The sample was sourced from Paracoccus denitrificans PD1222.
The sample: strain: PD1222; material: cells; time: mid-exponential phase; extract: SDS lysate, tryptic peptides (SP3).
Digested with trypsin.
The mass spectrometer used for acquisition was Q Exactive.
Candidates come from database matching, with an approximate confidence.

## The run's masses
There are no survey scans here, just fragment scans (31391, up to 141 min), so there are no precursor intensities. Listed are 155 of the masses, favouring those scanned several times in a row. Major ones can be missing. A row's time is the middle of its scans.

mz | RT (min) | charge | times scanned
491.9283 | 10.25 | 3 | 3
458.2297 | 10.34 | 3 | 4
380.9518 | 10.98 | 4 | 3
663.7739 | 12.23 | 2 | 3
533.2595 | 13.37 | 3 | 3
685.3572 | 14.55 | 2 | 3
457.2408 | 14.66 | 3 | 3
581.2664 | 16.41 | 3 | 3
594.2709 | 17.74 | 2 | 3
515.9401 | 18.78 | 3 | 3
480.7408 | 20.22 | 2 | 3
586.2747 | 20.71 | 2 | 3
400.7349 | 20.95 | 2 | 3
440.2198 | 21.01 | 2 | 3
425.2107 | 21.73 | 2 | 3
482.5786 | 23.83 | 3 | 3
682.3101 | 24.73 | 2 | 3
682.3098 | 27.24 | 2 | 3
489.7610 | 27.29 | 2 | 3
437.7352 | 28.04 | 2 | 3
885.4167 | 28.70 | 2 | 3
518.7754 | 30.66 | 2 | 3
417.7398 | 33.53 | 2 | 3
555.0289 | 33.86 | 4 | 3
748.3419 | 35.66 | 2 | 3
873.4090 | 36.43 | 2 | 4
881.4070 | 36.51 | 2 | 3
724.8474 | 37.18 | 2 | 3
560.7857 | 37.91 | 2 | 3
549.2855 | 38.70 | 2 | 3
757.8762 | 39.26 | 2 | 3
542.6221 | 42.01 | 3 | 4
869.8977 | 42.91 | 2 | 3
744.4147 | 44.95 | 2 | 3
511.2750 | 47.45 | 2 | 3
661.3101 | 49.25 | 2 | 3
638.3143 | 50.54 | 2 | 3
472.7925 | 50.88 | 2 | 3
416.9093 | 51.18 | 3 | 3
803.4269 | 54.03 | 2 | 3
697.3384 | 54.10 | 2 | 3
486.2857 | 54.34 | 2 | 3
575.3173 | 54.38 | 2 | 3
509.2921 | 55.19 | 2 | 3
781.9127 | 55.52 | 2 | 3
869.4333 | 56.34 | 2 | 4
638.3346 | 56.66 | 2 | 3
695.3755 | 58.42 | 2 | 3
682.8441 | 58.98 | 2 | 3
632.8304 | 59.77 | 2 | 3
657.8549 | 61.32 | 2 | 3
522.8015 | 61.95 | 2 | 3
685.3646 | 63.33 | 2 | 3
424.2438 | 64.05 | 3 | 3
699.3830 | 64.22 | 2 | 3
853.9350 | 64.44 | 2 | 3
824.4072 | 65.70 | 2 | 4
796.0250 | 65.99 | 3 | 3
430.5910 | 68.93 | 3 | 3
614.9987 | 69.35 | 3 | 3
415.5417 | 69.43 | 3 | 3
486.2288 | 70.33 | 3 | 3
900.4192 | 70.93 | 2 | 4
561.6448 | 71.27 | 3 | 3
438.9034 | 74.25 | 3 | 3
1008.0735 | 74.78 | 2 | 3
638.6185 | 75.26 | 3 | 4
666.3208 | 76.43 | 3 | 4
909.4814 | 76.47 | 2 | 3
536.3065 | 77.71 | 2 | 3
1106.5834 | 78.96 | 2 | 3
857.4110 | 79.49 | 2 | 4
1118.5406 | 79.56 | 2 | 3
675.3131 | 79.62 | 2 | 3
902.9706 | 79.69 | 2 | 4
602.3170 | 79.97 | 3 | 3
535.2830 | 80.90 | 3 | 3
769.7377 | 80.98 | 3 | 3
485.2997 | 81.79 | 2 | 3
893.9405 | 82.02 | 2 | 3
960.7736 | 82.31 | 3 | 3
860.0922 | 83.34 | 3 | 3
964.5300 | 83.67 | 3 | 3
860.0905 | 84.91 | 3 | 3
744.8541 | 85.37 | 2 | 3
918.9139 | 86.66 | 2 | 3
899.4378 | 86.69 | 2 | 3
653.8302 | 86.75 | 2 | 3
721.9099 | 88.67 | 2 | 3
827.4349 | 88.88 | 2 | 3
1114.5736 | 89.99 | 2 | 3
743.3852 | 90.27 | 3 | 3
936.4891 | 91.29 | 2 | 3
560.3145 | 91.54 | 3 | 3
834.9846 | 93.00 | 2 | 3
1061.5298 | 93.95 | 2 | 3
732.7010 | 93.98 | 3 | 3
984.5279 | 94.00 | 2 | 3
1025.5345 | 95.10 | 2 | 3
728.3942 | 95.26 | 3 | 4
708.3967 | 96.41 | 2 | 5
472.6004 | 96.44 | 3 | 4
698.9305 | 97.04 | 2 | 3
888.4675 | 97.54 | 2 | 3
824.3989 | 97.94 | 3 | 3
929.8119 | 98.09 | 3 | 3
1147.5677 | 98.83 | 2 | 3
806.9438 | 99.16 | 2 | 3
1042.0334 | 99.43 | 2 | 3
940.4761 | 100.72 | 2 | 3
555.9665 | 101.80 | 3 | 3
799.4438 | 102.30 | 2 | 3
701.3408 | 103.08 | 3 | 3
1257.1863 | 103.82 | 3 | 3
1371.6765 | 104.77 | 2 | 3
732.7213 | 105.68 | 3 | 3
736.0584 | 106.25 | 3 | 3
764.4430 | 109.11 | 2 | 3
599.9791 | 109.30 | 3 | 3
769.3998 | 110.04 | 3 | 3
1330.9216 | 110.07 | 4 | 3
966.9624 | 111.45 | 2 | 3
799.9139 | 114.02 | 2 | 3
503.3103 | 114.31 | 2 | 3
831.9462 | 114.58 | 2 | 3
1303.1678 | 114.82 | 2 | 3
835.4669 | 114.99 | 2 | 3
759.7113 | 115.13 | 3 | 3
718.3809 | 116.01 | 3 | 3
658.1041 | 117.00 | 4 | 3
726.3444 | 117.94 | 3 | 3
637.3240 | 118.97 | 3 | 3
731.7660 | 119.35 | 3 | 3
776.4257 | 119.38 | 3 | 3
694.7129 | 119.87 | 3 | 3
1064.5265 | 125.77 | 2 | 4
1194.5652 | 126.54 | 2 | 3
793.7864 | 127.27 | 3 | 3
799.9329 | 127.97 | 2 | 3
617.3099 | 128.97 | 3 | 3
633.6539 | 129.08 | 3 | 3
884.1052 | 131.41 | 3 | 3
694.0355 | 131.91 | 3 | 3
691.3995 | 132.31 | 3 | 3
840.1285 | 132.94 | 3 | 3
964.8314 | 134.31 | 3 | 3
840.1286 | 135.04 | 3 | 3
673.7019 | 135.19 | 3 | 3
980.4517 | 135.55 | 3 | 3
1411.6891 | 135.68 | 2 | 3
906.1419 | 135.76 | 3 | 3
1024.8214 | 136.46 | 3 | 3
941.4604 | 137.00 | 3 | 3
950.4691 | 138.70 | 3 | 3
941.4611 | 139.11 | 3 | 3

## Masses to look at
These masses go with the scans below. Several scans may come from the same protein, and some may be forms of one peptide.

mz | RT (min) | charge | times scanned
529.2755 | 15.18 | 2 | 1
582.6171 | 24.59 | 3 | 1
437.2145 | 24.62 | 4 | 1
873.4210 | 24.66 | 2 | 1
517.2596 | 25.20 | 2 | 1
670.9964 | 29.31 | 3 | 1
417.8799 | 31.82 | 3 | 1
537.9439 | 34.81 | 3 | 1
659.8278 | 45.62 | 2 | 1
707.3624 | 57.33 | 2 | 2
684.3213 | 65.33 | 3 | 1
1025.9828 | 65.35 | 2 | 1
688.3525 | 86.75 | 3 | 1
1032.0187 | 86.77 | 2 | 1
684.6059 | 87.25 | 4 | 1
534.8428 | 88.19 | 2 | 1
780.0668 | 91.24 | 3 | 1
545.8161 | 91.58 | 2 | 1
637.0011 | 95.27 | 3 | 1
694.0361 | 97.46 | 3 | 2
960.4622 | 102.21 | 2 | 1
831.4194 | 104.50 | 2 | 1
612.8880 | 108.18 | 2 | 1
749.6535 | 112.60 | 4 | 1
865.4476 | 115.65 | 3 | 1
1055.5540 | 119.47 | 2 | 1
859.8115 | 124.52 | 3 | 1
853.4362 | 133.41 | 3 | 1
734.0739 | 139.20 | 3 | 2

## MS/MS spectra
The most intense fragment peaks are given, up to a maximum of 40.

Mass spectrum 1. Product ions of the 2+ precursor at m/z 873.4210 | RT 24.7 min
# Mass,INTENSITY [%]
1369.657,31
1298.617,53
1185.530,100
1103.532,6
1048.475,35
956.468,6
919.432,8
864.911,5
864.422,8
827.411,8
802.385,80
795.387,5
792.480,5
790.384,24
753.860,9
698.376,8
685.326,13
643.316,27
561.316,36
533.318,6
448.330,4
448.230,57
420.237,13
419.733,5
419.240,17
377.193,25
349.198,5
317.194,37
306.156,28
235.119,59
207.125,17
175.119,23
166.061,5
Call: AAPHAIHEEFPNDAAR [confident]
Protein: DUF465 domain-containing protein (Pden_3645, A1B868)
Assignments: y1 175.12, internal-PH-CO 207.13, internal-PH 235.12, internal-APH 306.16, y3 317.19, a4 349.20, b4 377.19, internal-PHAI 419.24, a5 420.24, b5 448.23, a6 533.32, b6 561.32, y6 643.32, y12^2 685.33, b7 698.38, y13^2 753.86, y7 790.38, y14^2 802.39, b8 827.41, prec-H2O^2 864.42, prec-NH3^2 864.91, y8 919.43, b9 956.47, y9 1048.48, b10 1103.53, y10 1185.53, y11 1298.62, y12 1369.66

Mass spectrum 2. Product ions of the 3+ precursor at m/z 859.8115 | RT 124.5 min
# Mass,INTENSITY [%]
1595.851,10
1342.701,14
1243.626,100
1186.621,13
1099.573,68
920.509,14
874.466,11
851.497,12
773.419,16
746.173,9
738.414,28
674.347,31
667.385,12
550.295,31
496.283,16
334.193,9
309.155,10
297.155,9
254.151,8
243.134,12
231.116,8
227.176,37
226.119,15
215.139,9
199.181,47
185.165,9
Call: ILPTVNAALAISAVGSPQTVAAELDR [fairly confident]
Protein: Luciferase-like monooxygenase (Pden_0403, A1AZ23)
Assignments: a2 199.18, internal-EL-CO 215.14, internal-PQ 226.12, b2 227.18, internal-EL 243.13, y10^2 550.30, y6 674.35, y7 773.42, y8 874.47, y10 1099.57, y11 1186.62, y12 1243.63, y13 1342.70, y16-H2O 1595.85

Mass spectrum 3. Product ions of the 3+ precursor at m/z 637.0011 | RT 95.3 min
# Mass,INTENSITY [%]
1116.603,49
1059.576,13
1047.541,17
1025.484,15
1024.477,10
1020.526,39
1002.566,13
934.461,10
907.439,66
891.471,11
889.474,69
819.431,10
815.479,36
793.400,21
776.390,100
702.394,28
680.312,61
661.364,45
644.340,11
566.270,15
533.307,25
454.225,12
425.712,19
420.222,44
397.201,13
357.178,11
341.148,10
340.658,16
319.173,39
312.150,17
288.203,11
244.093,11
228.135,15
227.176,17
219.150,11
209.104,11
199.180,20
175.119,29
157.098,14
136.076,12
Call: HAGTAQGGLGGLLDQLTGSR [confident]
Protein: Tellurite resistance TerB family protein (Pden_0733, A1B001)
Assignments: y1 175.12, internal-LL-CO 199.18, b2 209.10, internal-LL 227.18, internal-GGL 228.14, internal-DQ 244.09, b7^2 312.15, y3 319.17, b8^2 340.66, internal-LDQ 357.18, b9^2 397.20, y4 420.22, b10^2 425.71, b11^2 454.23, y5 533.31, b6 566.27, y6-NH3 644.34, y6 661.36, b8 680.31, y7 776.39, b9 793.40, y8 889.47, b11 907.44, y9 1002.57, b12 1020.53, y10 1059.58, y11 1116.60

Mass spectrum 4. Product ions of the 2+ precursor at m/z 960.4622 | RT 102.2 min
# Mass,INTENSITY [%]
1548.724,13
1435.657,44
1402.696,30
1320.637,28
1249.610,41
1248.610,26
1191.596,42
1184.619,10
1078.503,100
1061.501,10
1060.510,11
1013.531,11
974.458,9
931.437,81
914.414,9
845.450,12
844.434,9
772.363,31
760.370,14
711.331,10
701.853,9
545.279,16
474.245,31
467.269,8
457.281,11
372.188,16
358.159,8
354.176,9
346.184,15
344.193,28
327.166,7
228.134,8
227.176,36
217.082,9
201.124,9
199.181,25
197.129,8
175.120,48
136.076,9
Call: GSGGLLDELFGNNTAGAGNR [confident]
Protein: Tellurite resistance TerB family protein (Pden_0733, A1B001)
Assignments: y1 175.12, internal-LL-CO 199.18, internal-LL 227.18, internal-GGL 228.13, a5 344.19, y3 346.18, b5-H2O 354.18, internal-LDE 358.16, b5 372.19, y5 474.25, y6 545.28, b8-H2O 711.33, y8 760.37, y10-NH3 914.41, y10 931.44, y11 1078.50, y12 1191.60, y13 1320.64, y14 1435.66

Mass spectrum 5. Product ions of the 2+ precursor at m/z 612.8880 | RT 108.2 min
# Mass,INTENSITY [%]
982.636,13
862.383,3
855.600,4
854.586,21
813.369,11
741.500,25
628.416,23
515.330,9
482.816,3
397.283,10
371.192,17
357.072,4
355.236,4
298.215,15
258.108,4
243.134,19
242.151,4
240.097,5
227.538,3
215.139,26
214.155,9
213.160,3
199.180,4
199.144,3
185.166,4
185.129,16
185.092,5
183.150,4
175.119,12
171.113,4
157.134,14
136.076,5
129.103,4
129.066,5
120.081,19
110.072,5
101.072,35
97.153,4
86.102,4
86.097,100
Call: LEQIIINLLR [confident]
Protein: C4-dicarboxylate transport sensor protein DctB (Pden_2963, A1B6A3)
Assignments: L/I immonium 86.10, Q immonium 101.07, y1 175.12, internal-QI-CO 214.16, a2 215.14, internal-EQ-H2O 240.10, internal-QI 242.15, b2 243.13, internal-EQ 258.11, internal-QII 355.24, b3 371.19, y4 515.33, y5 628.42, y6 741.50, y7 854.59, y8 982.64

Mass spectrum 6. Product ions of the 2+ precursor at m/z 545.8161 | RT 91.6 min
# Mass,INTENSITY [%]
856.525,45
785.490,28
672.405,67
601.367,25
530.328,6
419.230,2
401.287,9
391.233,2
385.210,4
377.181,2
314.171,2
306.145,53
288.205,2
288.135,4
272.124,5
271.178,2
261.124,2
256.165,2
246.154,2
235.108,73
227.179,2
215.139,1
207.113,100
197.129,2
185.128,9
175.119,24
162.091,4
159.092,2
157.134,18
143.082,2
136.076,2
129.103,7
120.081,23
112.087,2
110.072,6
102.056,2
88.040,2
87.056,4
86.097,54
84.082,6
Call: SFAIAAEILR [confident]
Protein: Luciferase-like monooxygenase (Pden_0403, A1AZ23)
Assignments: L/I immonium 86.10, E immonium 102.06, R-NH3 immonium 112.09, F immonium 120.08, internal-AA 143.08, internal-AI-CO 157.13, y1 175.12, internal-AI 185.13, a2 207.11, b2 235.11, internal-AIA 256.17, y2-NH3 271.18, internal-AAE 272.12, b3-H2O 288.14, y2 288.21, b3 306.15, internal-AEI 314.17, internal-IAAE 385.21, a4 391.23, y3 401.29, b4 419.23, y4 530.33, y5 601.37, y6 672.41, y7 785.49, y8 856.53

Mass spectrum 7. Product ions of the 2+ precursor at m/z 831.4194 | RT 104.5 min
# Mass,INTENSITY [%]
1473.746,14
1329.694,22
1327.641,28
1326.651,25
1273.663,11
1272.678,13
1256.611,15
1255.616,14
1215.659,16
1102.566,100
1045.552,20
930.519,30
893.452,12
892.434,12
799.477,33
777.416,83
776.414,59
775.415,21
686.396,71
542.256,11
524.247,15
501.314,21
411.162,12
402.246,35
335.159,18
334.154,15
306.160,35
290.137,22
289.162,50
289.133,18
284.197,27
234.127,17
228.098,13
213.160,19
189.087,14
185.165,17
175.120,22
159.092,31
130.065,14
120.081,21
Call: STGSGGLGDMLGQVLGGR [confident]
Protein: Tellurite resistance TerB family protein (Pden_0733, A1B001)
Assignments: y1 175.12, internal-VL-CO 185.17, b2 189.09, internal-VL 213.16, b3-H2O 228.10, y3 289.16, y4 402.25, y5 501.31, b7-H2O 542.26, y7 686.40, y8 799.48, y9 930.52, y10 1045.55, y11 1102.57, y12 1215.66, y13 1272.68, y14 1329.69, y16 1473.75

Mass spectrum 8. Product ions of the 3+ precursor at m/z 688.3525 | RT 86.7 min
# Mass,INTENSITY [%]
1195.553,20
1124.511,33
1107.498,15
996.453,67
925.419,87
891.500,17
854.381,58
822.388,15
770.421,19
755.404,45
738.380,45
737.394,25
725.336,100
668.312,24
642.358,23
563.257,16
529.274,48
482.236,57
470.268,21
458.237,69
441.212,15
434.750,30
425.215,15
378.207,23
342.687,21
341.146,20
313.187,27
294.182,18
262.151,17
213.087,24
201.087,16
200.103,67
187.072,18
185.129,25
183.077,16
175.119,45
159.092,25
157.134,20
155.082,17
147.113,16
Call: QAIANSVALAQAAEGWGYSR [fairly confident]
Protein: Luciferase-like monooxygenase (Pden_0403, A1AZ23)
Assignments: internal-AI-CO 157.13, W immonium 159.09, y1 175.12, b2-NH3 183.08, internal-AI 185.13, internal-EG 187.07, b2 200.10, internal-AE 201.09, y2 262.15, b3 313.19, y3 425.22, y4 482.24, y5 668.31, y6 725.34, b8-H2O 737.39, b8-NH3 738.38, b8 755.40, y7 854.38, y8 925.42, y9 996.45, y10 1124.51, y11 1195.55

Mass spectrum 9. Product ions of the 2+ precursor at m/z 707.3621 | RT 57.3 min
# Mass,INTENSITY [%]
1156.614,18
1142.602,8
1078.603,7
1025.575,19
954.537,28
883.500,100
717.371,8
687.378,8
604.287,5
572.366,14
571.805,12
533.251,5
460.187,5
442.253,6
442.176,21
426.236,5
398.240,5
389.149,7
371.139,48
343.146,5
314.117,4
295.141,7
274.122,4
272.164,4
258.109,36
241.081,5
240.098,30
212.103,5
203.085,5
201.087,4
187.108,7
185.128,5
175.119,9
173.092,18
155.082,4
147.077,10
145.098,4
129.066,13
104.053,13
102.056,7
Call: EQMAAPVDAAALAR [fairly confident]
Protein: Tellurite resistance TerB family protein (Pden_0733, A1B001)
Assignments: a1 102.06, M immonium 104.05, y1 175.12, internal-AL 185.13, internal-MA 203.09, b2-H2O 240.10, b2-NH3 241.08, b2 258.11, internal-MAA 274.12, b3-H2O 371.14, b3 389.15, b4-H2O 442.18, y9^2 442.25, b4 460.19, y7 687.38, y9 883.50, y10 954.54, y11 1025.58, y12 1156.61
Likely interfering peptide: TAVPGTGIIAGGPM(ox)R (2+, m/z 707.38): b2 173.09, b5 426.24, y5 533.25, y6 604.29, y7 717.37, y12 1142.60

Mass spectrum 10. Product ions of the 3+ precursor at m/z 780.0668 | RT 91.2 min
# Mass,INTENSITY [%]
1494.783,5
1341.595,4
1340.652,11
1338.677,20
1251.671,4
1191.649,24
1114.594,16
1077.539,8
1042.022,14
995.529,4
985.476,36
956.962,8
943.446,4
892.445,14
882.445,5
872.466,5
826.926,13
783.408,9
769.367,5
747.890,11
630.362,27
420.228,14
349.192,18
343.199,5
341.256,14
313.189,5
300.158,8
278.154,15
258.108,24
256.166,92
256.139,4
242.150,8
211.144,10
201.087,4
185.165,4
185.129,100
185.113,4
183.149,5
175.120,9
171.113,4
Call: LAALGEMSAGVSHELNQPLAAMK [confident]
Protein: C4-dicarboxylate transport sensor protein DctB (Pden_2963, A1B6A3)
Assignments: internal-LG 171.11, internal-PL-CO 183.15, b2 185.13, internal-PL 211.14, internal-ALG 242.15, b3 256.17, y2 278.15, internal-LGE 300.16, internal-AALG 313.19, y3 349.19, y4 420.23, y6 630.36, y14^2 747.89, y15^2 783.41, y16^2 826.93, y8 872.47, y17^2 892.45, y18^2 956.96, y19^2 985.48, y20^2 1042.02, y21^2 1077.54, y10 1114.59, y12 1338.68, y14 1494.78

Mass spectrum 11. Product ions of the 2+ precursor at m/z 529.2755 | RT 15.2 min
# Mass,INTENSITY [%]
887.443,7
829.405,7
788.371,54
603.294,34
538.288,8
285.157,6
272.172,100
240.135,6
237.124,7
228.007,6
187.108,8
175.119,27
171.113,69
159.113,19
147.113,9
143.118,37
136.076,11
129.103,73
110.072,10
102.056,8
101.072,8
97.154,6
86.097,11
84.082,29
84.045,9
Call: VAVGQGPAC(cam)AK [fairly confident]
Protein: Formate dehydrogenase (Quinone-dependent) iron-sulfur subunit (Pden_2828, A1B5W8)
Assignments: Q-NH3 immonium 84.05, K-NH3 immonium 84.08, Q immonium 101.07, y1-H2O 129.10, a2 143.12, y1 147.11, b2 171.11, internal-VGQ 285.16, y6 603.29, y8 788.37, y9 887.44

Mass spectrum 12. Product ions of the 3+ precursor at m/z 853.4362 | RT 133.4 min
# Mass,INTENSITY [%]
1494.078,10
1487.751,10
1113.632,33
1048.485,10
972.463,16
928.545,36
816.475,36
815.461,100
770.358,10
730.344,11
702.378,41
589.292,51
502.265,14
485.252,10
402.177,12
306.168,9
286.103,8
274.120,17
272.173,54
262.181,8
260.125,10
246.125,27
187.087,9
Call: SWAGISDAIAVTDSAGQIILSTEPR [fairly confident]
Protein: C4-dicarboxylate transport sensor protein DctB (Pden_2963, A1B6A3)
Assignments: a2 246.13, y2 272.17, b2 274.12, b4 402.18, y4 502.27, y5 589.29, y6 702.38, b8-H2O 770.36, y7 815.46, y8 928.55, b10 972.46, y10 1113.63, y14 1487.75

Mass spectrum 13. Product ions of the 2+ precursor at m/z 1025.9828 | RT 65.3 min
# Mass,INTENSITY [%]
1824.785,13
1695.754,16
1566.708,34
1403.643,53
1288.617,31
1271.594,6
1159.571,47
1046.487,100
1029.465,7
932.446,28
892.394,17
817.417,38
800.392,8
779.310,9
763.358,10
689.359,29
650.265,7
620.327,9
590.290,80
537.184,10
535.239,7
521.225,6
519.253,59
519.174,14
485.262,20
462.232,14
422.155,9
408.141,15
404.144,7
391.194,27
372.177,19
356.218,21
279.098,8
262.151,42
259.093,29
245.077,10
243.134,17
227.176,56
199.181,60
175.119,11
Call: LLEEYDEINDQVAGAESR [confident]
Protein: DUF465 domain-containing protein (Pden_3645, A1B868)
Assignments: y1 175.12, a2 199.18, b2 227.18, internal-LE 243.13, internal-DE 245.08, internal-EE 259.09, y2 262.15, internal-YD 279.10, b3 356.22, internal-LEE 372.18, y3 391.19, internal-EEY-H2O 404.14, internal-EYD 408.14, internal-EEY 422.16, y4 462.23, b4 485.26, y5 519.25, internal-YDEI 521.23, internal-LEEY 535.24, internal-EEYD 537.18, y6 590.29, y7 689.36, b6 763.36, y8-NH3 800.39, y8 817.42, b7 892.39, y9 932.45, y10-NH3 1029.47, y10 1046.49, y11 1159.57, y12-NH3 1271.59, y12 1288.62, y13 1403.64, y14 1566.71, y15 1695.75, y16 1824.79

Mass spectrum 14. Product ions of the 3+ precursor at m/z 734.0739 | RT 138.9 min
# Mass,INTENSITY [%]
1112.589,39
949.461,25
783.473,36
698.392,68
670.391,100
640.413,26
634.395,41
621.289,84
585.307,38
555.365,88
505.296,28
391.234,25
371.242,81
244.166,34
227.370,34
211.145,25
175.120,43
Call: LGM(ox)PGLLPPPVDDVLDAIPVR [fairly confident]
Protein: Luciferase-like monooxygenase (Pden_0403, A1AZ23)
Assignments: y1 175.12, internal-LP 211.15, y3 371.24, internal-PPPV 391.23, y5 555.37, b6 585.31, internal-PPPVDD 621.29, b7-CH4SO 634.40, y6 670.39, b7 698.39, y7 783.47, y10 1112.59

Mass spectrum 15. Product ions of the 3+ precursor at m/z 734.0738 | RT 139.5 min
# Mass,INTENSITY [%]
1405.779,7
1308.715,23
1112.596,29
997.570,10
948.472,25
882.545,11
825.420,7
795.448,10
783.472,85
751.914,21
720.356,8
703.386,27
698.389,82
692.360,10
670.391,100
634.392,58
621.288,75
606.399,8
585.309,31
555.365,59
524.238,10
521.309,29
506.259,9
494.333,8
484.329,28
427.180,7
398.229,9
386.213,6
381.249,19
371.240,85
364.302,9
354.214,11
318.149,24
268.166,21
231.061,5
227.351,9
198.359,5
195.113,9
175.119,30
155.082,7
The same precursor as scan 14. Recurring here: that scan's b6, b7, y1, y3, y5, y6, y7 and y10.
Call: LGM(ox)PGLLPPPVDDVLDAIPVR [confident]
Protein: Luciferase-like monooxygenase (Pden_0403, A1AZ23)
Assignments: internal-PG 155.08, y1 175.12, internal-PP 195.11, internal-DD 231.06, internal-PGL 268.17, b3 318.15, y3-NH3 354.21, y3 371.24, internal-PGLL 381.25, y4 484.33, internal-PPPVD 506.26, b6-CH4SO 521.31, internal-PPVDD 524.24, y5 555.37, b6 585.31, internal-PPPVDD 621.29, b7-CH4SO 634.39, y6 670.39, b7 698.39, y13^2 703.39, y14^2 751.91, y7 783.47, b8 795.45, y8 882.55, y9 997.57, y10 1112.60, y12 1308.72, y13 1405.78

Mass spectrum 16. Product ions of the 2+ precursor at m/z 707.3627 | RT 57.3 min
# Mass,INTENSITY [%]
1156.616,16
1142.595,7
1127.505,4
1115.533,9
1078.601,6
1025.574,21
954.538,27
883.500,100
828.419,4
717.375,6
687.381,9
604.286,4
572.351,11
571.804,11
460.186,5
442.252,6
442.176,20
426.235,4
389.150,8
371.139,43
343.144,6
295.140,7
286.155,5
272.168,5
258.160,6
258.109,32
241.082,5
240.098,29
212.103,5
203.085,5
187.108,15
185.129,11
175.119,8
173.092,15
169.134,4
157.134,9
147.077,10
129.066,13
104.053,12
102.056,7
The same precursor as scan 9 and at about the same time. Recurring here: that scan's b4, y1, y7, y9, y9^2, y10, y11 and y12.
Call: EQMAAPVDAAALAR [confident]
Protein: Tellurite resistance TerB family protein (Pden_0733, A1B001)
Assignments: a1 102.06, M immonium 104.05, internal-AL-CO 157.13, y1 175.12, internal-AL 185.13, internal-MA 203.09, b2-H2O 240.10, b2-NH3 241.08, b2 258.11, b3-H2O 371.14, b3 389.15, b4-H2O 442.18, y9^2 442.25, b4 460.19, y6 572.35, y7 687.38, y9 883.50, y10 954.54, y11 1025.57, y12 1156.62
Likely interfering peptide: TAVPGTGIIAGGPM(ox)R (2+, m/z 707.38): b2 173.09, b5 426.24, y6 604.29, y7 717.38, y12 1142.60

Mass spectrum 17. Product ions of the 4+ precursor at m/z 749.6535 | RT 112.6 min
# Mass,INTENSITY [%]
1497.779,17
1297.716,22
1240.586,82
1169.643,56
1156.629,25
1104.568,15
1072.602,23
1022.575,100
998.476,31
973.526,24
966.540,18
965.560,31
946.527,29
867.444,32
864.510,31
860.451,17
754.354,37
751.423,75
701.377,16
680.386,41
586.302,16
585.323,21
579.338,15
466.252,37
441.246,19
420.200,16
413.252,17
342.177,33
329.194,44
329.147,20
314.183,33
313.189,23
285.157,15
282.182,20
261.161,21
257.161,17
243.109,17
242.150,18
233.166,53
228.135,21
Call: VGAGGVMLPNHAPLAIAEQFGTLATIHGPR [confident]
Protein: Luciferase-like monooxygenase (Pden_0403, A1AZ23)
Assignments: b3 228.14, internal-GAGG 243.11, a4 257.16, internal-APL 282.18, b4 285.16, a5 314.18, internal-AEQ 329.15, y3 329.19, b5 342.18, a6 413.25, internal-PNHA 420.20, b6 441.25, y4 466.25, y5 579.34, y11^2 585.32, y6 680.39, y7 751.42, y8 864.51, y18^2 946.53, y9 965.56, y19-NH3^2 973.53, y10 1022.58, b12 1104.57, y11 1169.64, y12 1297.72, y14 1497.78

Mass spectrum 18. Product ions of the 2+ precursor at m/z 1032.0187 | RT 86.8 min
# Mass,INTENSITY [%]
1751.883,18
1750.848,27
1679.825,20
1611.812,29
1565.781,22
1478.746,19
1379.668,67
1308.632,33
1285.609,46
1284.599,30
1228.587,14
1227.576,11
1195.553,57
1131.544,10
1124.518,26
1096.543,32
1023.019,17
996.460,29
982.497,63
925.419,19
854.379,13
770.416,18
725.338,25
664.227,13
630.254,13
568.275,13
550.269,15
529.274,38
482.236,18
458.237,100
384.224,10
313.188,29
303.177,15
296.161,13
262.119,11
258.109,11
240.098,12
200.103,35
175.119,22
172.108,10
The same neutral mass as scan 8, in a different charge state and at about the same time. The peaks in common include scan 8's y1, y4, y6, y7, y8, y9, y10 and y11.
Call: QAIANSVALAQAAEGWGYSR [confident]
Protein: Luciferase-like monooxygenase (Pden_0403, A1AZ23)
Assignments: a2 172.11, y1 175.12, b2 200.10, internal-AEG-H2O 240.10, internal-AEG 258.11, b3-NH3 296.16, b3 313.19, b4 384.22, y4 482.24, b6-NH3 568.28, y6 725.34, y7 854.38, y8 925.42, y9 996.46, prec-H2O^2 1023.02, y10 1124.52, y11 1195.55, y12 1308.63, y13 1379.67, y14 1478.75, y15 1565.78, y16 1679.83, y17 1750.85

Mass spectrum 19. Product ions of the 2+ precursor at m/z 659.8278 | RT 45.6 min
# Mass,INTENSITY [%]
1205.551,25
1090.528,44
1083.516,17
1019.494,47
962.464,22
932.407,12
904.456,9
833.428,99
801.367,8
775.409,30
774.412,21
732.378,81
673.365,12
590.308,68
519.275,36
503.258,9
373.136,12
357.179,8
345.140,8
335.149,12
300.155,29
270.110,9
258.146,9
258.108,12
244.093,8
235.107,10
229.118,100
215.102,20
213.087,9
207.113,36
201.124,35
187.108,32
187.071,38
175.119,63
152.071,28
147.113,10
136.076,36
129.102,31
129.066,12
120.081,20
Call: IDAGETAAAALC(cam)R [confident]
Protein: NUDIX hydrolase (Pden_1163, A1B176)
Assignments: internal-AG 129.07, y1 175.12, internal-DA 187.07, a2 201.12, b2 229.12, internal-DAG 244.09, internal-AGE 258.11, b3 300.16, y2 335.15, b4 357.18, internal-DAGE 373.14, y4 519.28, y5 590.31, y7 732.38, y8 833.43, y9 962.46, y10 1019.49, y11 1090.53, y12 1205.55

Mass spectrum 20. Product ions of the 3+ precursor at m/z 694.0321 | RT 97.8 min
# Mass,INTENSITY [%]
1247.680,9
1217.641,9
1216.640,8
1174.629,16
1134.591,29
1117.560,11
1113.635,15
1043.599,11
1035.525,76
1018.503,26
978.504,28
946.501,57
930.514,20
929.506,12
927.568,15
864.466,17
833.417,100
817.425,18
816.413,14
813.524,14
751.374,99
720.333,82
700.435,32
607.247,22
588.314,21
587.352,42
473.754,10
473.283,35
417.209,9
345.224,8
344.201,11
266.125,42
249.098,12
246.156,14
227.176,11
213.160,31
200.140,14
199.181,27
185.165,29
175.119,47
Call: HQPDELILVGNIYDQVAR [confident]
Protein: Luciferase-like monooxygenase (Pden_0403, A1AZ23)
Assignments: y1 175.12, internal-LV-CO 185.17, internal-LI-CO 199.18, internal-LV 213.16, internal-LI 227.18, y2 246.16, b2-NH3 249.10, b2 266.13, y3 345.22, b7^2 417.21, y4 473.28, b8^2 473.75, y5 588.31, b5 607.25, b6 720.33, y6 751.37, b7 833.42, y7 864.47, b8 946.50, y8 978.50, y9-NH3 1018.50, y9 1035.53, y10-NH3 1117.56, y10 1134.59, b11 1216.64, b11+i 1217.64, y11 1247.68

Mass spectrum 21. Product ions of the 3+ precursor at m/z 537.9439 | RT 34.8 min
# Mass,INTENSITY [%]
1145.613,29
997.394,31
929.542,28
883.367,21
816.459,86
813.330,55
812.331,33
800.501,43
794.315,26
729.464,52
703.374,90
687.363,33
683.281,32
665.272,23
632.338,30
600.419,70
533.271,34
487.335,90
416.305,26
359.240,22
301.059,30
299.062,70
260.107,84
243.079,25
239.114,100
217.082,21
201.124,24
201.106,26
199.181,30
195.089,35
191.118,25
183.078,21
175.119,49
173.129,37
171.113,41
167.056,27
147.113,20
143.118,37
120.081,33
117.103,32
Call: HTPMSEEAEIALRK [confident]
Protein: DUF465 domain-containing protein (Pden_3645, A1B868)
Assignments: y1 147.11, b2 239.11, y3 416.31, y4 487.34, y5 600.42, b6-H2O 665.27, b6 683.28, y12^2 687.36, y6 729.46, b7-H2O 794.32, y7 800.50, b7 812.33, b8 883.37, y8 929.54, y10 1145.61

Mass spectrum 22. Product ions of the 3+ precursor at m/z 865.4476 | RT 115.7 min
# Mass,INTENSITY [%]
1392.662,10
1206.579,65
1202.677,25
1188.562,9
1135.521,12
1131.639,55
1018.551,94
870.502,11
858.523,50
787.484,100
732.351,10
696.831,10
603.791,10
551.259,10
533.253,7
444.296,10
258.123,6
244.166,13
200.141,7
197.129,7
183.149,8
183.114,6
Call: EGVQHPISESAAWALC(cam)APFVGLVR [fairly confident]
Protein: Uncharacterized protein (Pden_0346, A1AYW6)
Assignments: internal-AW 258.12, y4 444.30, b5-H2O 533.25, b5 551.26, b12^2 603.79, b13^2 696.83, b14^2 732.35, y7 787.48, y8 858.52, y9 1018.55, y10 1131.64, b12-H2O 1188.56, y11 1202.68, b12 1206.58, b13 1392.66

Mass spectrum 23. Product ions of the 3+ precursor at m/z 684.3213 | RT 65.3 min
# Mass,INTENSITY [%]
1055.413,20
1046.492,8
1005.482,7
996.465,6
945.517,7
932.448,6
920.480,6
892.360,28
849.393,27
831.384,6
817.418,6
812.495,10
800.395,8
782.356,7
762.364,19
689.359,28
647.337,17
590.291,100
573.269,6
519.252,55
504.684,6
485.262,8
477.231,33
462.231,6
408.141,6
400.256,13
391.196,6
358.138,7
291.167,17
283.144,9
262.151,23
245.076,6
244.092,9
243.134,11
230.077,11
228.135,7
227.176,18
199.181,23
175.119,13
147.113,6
Same neutral mass as scan 13, in a different charge state and at about the same time. The peaks in common include that scan's y3, y4, y5, y6, y7, y8, y9 and y10.
Call: LLEEYDEINDQVAGAESR [confident]
Protein: DUF465 domain-containing protein (Pden_3645, A1B868)
Assignments: y1 175.12, a2 199.18, b2 227.18, internal-IN 228.14, internal-ND 230.08, internal-LE 243.13, internal-DQ 244.09, internal-DE 245.08, y2 262.15, internal-NDQ 358.14, y3 391.20, internal-EYD 408.14, y4 462.23, b4 485.26, y5 519.25, y6-NH3 573.27, y6 590.29, y7 689.36, y8-NH3 800.40, y8 817.42, y9 932.45, b8 1005.48, y10 1046.49

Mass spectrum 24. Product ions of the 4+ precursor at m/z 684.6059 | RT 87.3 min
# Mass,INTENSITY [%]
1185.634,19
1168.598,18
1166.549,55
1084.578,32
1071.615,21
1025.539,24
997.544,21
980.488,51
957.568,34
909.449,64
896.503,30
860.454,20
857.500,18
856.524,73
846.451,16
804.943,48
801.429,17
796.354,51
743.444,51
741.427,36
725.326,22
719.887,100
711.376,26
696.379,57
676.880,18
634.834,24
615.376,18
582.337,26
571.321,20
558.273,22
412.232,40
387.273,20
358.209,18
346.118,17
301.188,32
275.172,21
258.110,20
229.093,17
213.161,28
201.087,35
Call: EAEYLHALAEGLGLDKETVNGIHQK [fairly confident]
Protein: Tellurite resistance TerB family protein (Pden_0733, A1B001)
Assignments: b2 201.09, internal-AEG 258.11, y2 275.17, y3 412.23, y5 582.34, y11^2 634.83, y6 696.38, y13-NH3^2 711.38, y13^2 719.89, b6-H2O 725.33, y15^2 804.94, y16-H2O^2 860.45, y8 896.50, b8-H2O 909.45, b9-H2O 980.49, y9 1025.54, b11-H2O 1166.55

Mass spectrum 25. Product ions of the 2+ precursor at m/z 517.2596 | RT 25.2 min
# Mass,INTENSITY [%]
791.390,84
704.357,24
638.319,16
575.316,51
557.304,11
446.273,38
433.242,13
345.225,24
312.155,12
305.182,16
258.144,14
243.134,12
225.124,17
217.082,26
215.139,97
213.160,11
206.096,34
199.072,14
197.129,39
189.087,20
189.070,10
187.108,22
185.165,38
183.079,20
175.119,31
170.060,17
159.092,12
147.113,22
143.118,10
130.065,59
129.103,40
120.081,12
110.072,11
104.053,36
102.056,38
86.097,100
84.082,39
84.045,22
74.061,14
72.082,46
Call: ELSEETGLR [confident]
Protein: NUDIX hydrolase (Pden_1163, A1B176)
Assignments: T immonium 74.06, E-H2O immonium 84.05, L/I immonium 86.10, a1 102.06, y1 175.12, internal-SE-CO 189.09, internal-SE-H2O 199.07, a2 215.14, internal-SE 217.08, b2-H2O 225.12, b2 243.13, b3-H2O 312.16, y3 345.23, y4 446.27, y5-H2O 557.30, y5 575.32, y6 704.36, y7 791.39

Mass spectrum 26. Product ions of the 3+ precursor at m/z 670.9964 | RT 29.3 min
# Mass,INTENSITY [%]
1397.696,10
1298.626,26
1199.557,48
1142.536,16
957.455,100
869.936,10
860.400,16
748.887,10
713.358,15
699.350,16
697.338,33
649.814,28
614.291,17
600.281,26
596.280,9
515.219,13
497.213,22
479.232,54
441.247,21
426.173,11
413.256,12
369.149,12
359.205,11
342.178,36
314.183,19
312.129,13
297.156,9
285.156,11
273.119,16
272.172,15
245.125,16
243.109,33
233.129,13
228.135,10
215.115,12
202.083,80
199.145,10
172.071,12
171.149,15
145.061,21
Call: SGGAGGGAVVVGGGAPYGGSHSPR [confident]
Protein: Tellurite resistance TerB family protein (Pden_0733, A1B001)
Assignments: b2 145.06, internal-VV-CO 171.15, internal-GGG 172.07, internal-VV 199.15, b3 202.08, internal-GAV 228.14, internal-GGAG 243.11, a4 245.13, y2 272.17, b4 273.12, internal-GGAV 285.16, b5-H2O 312.13, y3-NH3 342.18, y3 359.21, b6-H2O 369.15, b7-H2O 426.17, y9^2 479.23, b8-H2O 497.21, b8 515.22, b9-H2O 596.28, y13^2 600.28, b9 614.29, y14^2 649.81, y7 697.34, y15^2 699.35, b10 713.36, y16^2 748.89, y8 860.40, y20^2 869.94, y9 957.46, y12 1142.54, y13 1199.56, y14 1298.63, y15 1397.70

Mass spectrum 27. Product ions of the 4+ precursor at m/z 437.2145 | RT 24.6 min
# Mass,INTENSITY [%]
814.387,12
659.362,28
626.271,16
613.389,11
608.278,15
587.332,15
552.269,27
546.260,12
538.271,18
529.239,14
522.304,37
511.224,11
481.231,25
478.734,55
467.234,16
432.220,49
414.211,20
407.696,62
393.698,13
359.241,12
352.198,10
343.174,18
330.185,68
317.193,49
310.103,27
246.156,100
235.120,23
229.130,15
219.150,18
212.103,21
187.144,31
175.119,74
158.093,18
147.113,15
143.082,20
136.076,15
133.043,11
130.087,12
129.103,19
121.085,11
Call: AAPHAIHEEFPNDAAR [confident]
Protein: DUF465 domain-containing protein (Pden_3645, A1B868)
Assignments: b2 143.08, y1-NH3 158.09, y1 175.12, internal-PN 212.10, y2-NH3 229.13, internal-PH 235.12, y2 246.16, y3 317.19, b8^2 414.21, y4 432.22, b9^2 478.73, y5-NH3 529.24, y5 546.26, b10^2 552.27

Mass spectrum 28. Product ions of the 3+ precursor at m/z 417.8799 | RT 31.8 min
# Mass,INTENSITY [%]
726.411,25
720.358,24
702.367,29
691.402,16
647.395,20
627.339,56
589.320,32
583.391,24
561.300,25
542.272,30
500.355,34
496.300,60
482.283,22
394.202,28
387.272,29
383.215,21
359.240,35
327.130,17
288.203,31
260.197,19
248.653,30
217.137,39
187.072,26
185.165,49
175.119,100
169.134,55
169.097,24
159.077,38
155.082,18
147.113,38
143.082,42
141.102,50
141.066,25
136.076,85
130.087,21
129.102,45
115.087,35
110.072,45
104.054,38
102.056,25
Call: APGGDGAVMHALR [confident]
Protein: Luciferase-like monooxygenase (Pden_0403, A1AZ23)
Assignments: M immonium 104.05, H immonium 110.07, a2 141.10, b2 169.10, y1 175.12, y4^2 248.65, y2 288.20, internal-PGGD 327.13, y3 359.24, y12^3 394.20, y4 496.30, y11^2 542.27, y5 627.34, y6 726.41

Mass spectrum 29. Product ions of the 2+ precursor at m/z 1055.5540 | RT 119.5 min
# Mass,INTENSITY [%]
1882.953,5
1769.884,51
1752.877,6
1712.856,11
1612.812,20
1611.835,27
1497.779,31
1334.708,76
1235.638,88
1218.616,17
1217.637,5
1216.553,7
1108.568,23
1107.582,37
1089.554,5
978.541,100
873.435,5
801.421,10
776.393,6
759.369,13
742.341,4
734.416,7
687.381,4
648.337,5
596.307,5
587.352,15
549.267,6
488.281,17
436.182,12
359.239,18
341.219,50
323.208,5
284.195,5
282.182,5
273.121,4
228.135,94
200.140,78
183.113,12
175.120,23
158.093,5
Call: NLIGTNYVQEPFFVEALR [confident]
Protein: C4-dicarboxylate transport sensor protein DctB (Pden_2963, A1B6A3)
Assignments: y1-NH3 158.09, y1 175.12, a2 200.14, b2 228.14, internal-GTN 273.12, internal-LIG 284.20, b3-H2O 323.21, b3 341.22, y3 359.24, internal-GTNY 436.18, y4 488.28, y5 587.35, b6-NH3 596.31, y6 734.42, b7-NH3 759.37, b7 776.39, y8 978.54, y9 1107.58, y10-H2O 1217.64, y10-NH3 1218.62, y10 1235.64, y11 1334.71, y12 1497.78, y13 1611.84, y14 1712.86, y15-NH3 1752.88, y15 1769.88, y16 1882.95

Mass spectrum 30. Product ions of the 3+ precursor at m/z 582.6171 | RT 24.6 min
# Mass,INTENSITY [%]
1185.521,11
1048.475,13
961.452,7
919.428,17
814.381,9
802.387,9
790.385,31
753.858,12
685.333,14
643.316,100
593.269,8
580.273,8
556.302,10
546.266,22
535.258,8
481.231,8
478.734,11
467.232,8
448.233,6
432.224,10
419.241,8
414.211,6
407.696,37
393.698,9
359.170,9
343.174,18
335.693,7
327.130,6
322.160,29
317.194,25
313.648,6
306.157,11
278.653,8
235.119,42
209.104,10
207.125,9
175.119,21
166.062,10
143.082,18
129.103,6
The same neutral mass as scan 27, at another charge and at about the same time. The peaks in common include that scan's b2, b8^2, b9^2, y1, y3, y4 and y5.
Call: AAPHAIHEEFPNDAAR [confident]
Protein: DUF465 domain-containing protein (Pden_3645, A1B868)
Assignments: b2 143.08, y1 175.12, internal-PH-CO 207.13, internal-HA 209.10, internal-PH 235.12, internal-APH 306.16, y6-NH3^2 313.65, y3 317.19, y6^2 322.16, internal-PND 327.13, internal-FPN 359.17, b8^2 414.21, internal-PHAI 419.24, y4 432.22, b5 448.23, b9^2 478.73, y14^3 535.26, y5 546.27, internal-PHAIH 556.30, y10^2 593.27, y6 643.32, y12^2 685.33, y13^2 753.86, y7 790.39, y14^2 802.39, y8 919.43, y9 1048.48, y10 1185.52

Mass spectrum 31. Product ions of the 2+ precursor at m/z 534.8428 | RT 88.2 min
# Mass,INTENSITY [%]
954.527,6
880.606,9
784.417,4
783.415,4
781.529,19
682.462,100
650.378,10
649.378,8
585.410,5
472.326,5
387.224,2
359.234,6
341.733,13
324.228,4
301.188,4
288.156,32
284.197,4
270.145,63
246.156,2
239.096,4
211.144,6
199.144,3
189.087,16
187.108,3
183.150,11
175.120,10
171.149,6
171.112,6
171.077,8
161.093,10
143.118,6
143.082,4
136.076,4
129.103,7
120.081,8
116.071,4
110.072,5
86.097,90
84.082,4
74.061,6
Call: TSVVPLLLAR [confident]
Protein: C4-dicarboxylate transport sensor protein DctB (Pden_2963, A1B6A3)
Assignments: a1 74.06, L/I immonium 86.10, a2 161.09, b2-H2O 171.08, internal-VV-CO 171.15, y1 175.12, internal-PL-CO 183.15, internal-SV 187.11, b2 189.09, internal-VV 199.14, internal-PL 211.14, y2 246.16, b3-H2O 270.15, b3 288.16, internal-PLL 324.23, y6^2 341.73, b4 387.22, y4 472.33, y5 585.41, y6 682.46, y7 781.53, y8 880.61

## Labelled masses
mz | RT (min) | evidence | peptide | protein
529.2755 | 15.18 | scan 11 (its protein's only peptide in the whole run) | VAVGQGPAC(cam)AK | Formate dehydrogenase (Quinone-dependent) iron-sulfur subunit (A1B5W8) (rests on one peptide)
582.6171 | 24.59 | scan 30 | AAPHAIHEEFPNDAAR | DUF465 domain-containing protein (A1B868)
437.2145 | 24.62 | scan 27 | AAPHAIHEEFPNDAAR | DUF465 domain-containing protein (A1B868)
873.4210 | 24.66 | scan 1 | AAPHAIHEEFPNDAAR | DUF465 domain-containing protein (A1B868)
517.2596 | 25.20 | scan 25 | ELSEETGLR | NUDIX hydrolase (A1B176)
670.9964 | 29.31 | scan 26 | SGGAGGGAVVVGGGAPYGGSHSPR | Tellurite resistance TerB family protein (A1B001)
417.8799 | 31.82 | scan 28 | APGGDGAVMHALR | Luciferase-like monooxygenase (A1AZ23)
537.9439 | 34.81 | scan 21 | HTPMSEEAEIALRK | DUF465 domain-containing protein (A1B868)
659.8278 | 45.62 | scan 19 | IDAGETAAAALC(cam)R | NUDIX hydrolase (A1B176)
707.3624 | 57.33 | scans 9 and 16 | EQMAAPVDAAALAR | Tellurite resistance TerB family protein (A1B001)
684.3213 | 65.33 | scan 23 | LLEEYDEINDQVAGAESR | DUF465 domain-containing protein (A1B868)
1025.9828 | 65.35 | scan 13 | LLEEYDEINDQVAGAESR | DUF465 domain-containing protein (A1B868)
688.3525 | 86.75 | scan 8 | QAIANSVALAQAAEGWGYSR | Luciferase-like monooxygenase (A1AZ23)
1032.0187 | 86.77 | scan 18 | QAIANSVALAQAAEGWGYSR | Luciferase-like monooxygenase (A1AZ23)
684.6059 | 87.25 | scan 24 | EAEYLHALAEGLGLDKETVNGIHQK | Tellurite resistance TerB family protein (A1B001)
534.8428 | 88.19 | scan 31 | TSVVPLLLAR | C4-dicarboxylate transport sensor protein DctB (A1B6A3)
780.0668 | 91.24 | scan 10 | LAALGEMSAGVSHELNQPLAAMK | C4-dicarboxylate transport sensor protein DctB (A1B6A3)
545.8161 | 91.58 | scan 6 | SFAIAAEILR | Luciferase-like monooxygenase (A1AZ23)
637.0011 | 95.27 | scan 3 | HAGTAQGGLGGLLDQLTGSR | Tellurite resistance TerB family protein (A1B001)
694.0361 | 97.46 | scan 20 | HQPDELILVGNIYDQVAR | Luciferase-like monooxygenase (A1AZ23)
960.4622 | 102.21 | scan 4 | GSGGLLDELFGNNTAGAGNR | Tellurite resistance TerB family protein (A1B001)
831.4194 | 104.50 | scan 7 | STGSGGLGDMLGQVLGGR | Tellurite resistance TerB family protein (A1B001)
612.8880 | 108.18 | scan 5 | LEQIIINLLR | C4-dicarboxylate transport sensor protein DctB (A1B6A3)
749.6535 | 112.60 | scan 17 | VGAGGVMLPNHAPLAIAEQFGTLATIHGPR | Luciferase-like monooxygenase (A1AZ23)
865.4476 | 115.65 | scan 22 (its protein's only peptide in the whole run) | EGVQHPISESAAWALC(cam)APFVGLVR | Uncharacterized protein (A1AYW6) (rests on one peptide)
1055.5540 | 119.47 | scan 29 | NLIGTNYVQEPFFVEALR | C4-dicarboxylate transport sensor protein DctB (A1B6A3)
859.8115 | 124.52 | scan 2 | ILPTVNAALAISAVGSPQTVAAELDR | Luciferase-like monooxygenase (A1AZ23)
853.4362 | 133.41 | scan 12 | SWAGISDAIAVTDSAGQIILSTEPR | C4-dicarboxylate transport sensor protein DctB (A1B6A3)
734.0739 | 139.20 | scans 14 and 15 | LGM(ox)PGLLPPPVDDVLDAIPVR | Luciferase-like monooxygenase (A1AZ23)

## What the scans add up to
- Scans 1, 13, 21, 23, 27 and 30: 3 peptides of DUF465 domain-containing protein (Pden_3645, A1B868). These scans cover residues 2-17 and 31-62 of its 80 residues.
- Scans 2, 6, 8, 14, 15, 17, 18, 20 and 28: 7 peptides of Luciferase-like monooxygenase (Pden_0403, A1AZ23). These scans cover residues 19-38, 71-100, 108-120, 245-291, 296-313 and 316-325 of its 328 residues.
- Scans 3, 4, 7, 9, 16, 24 and 26: 6 peptides of Tellurite resistance TerB family protein (Pden_0733, A1B001). These scans cover residues 38-119, 245-258 and 283-307 of its 315 residues.
- Scans 5, 10, 12, 29 and 31: 5 peptides of C4-dicarboxylate transport sensor protein DctB (Pden_2963, A1B6A3). These scans cover residues 75-84, 132-149, 195-219, 363-385 and 480-489 of its 597 residues.
- Scans 19 and 25: 2 peptides of NUDIX hydrolase (Pden_1163, A1B176). These scans cover residues 35-56 of its 139 residues.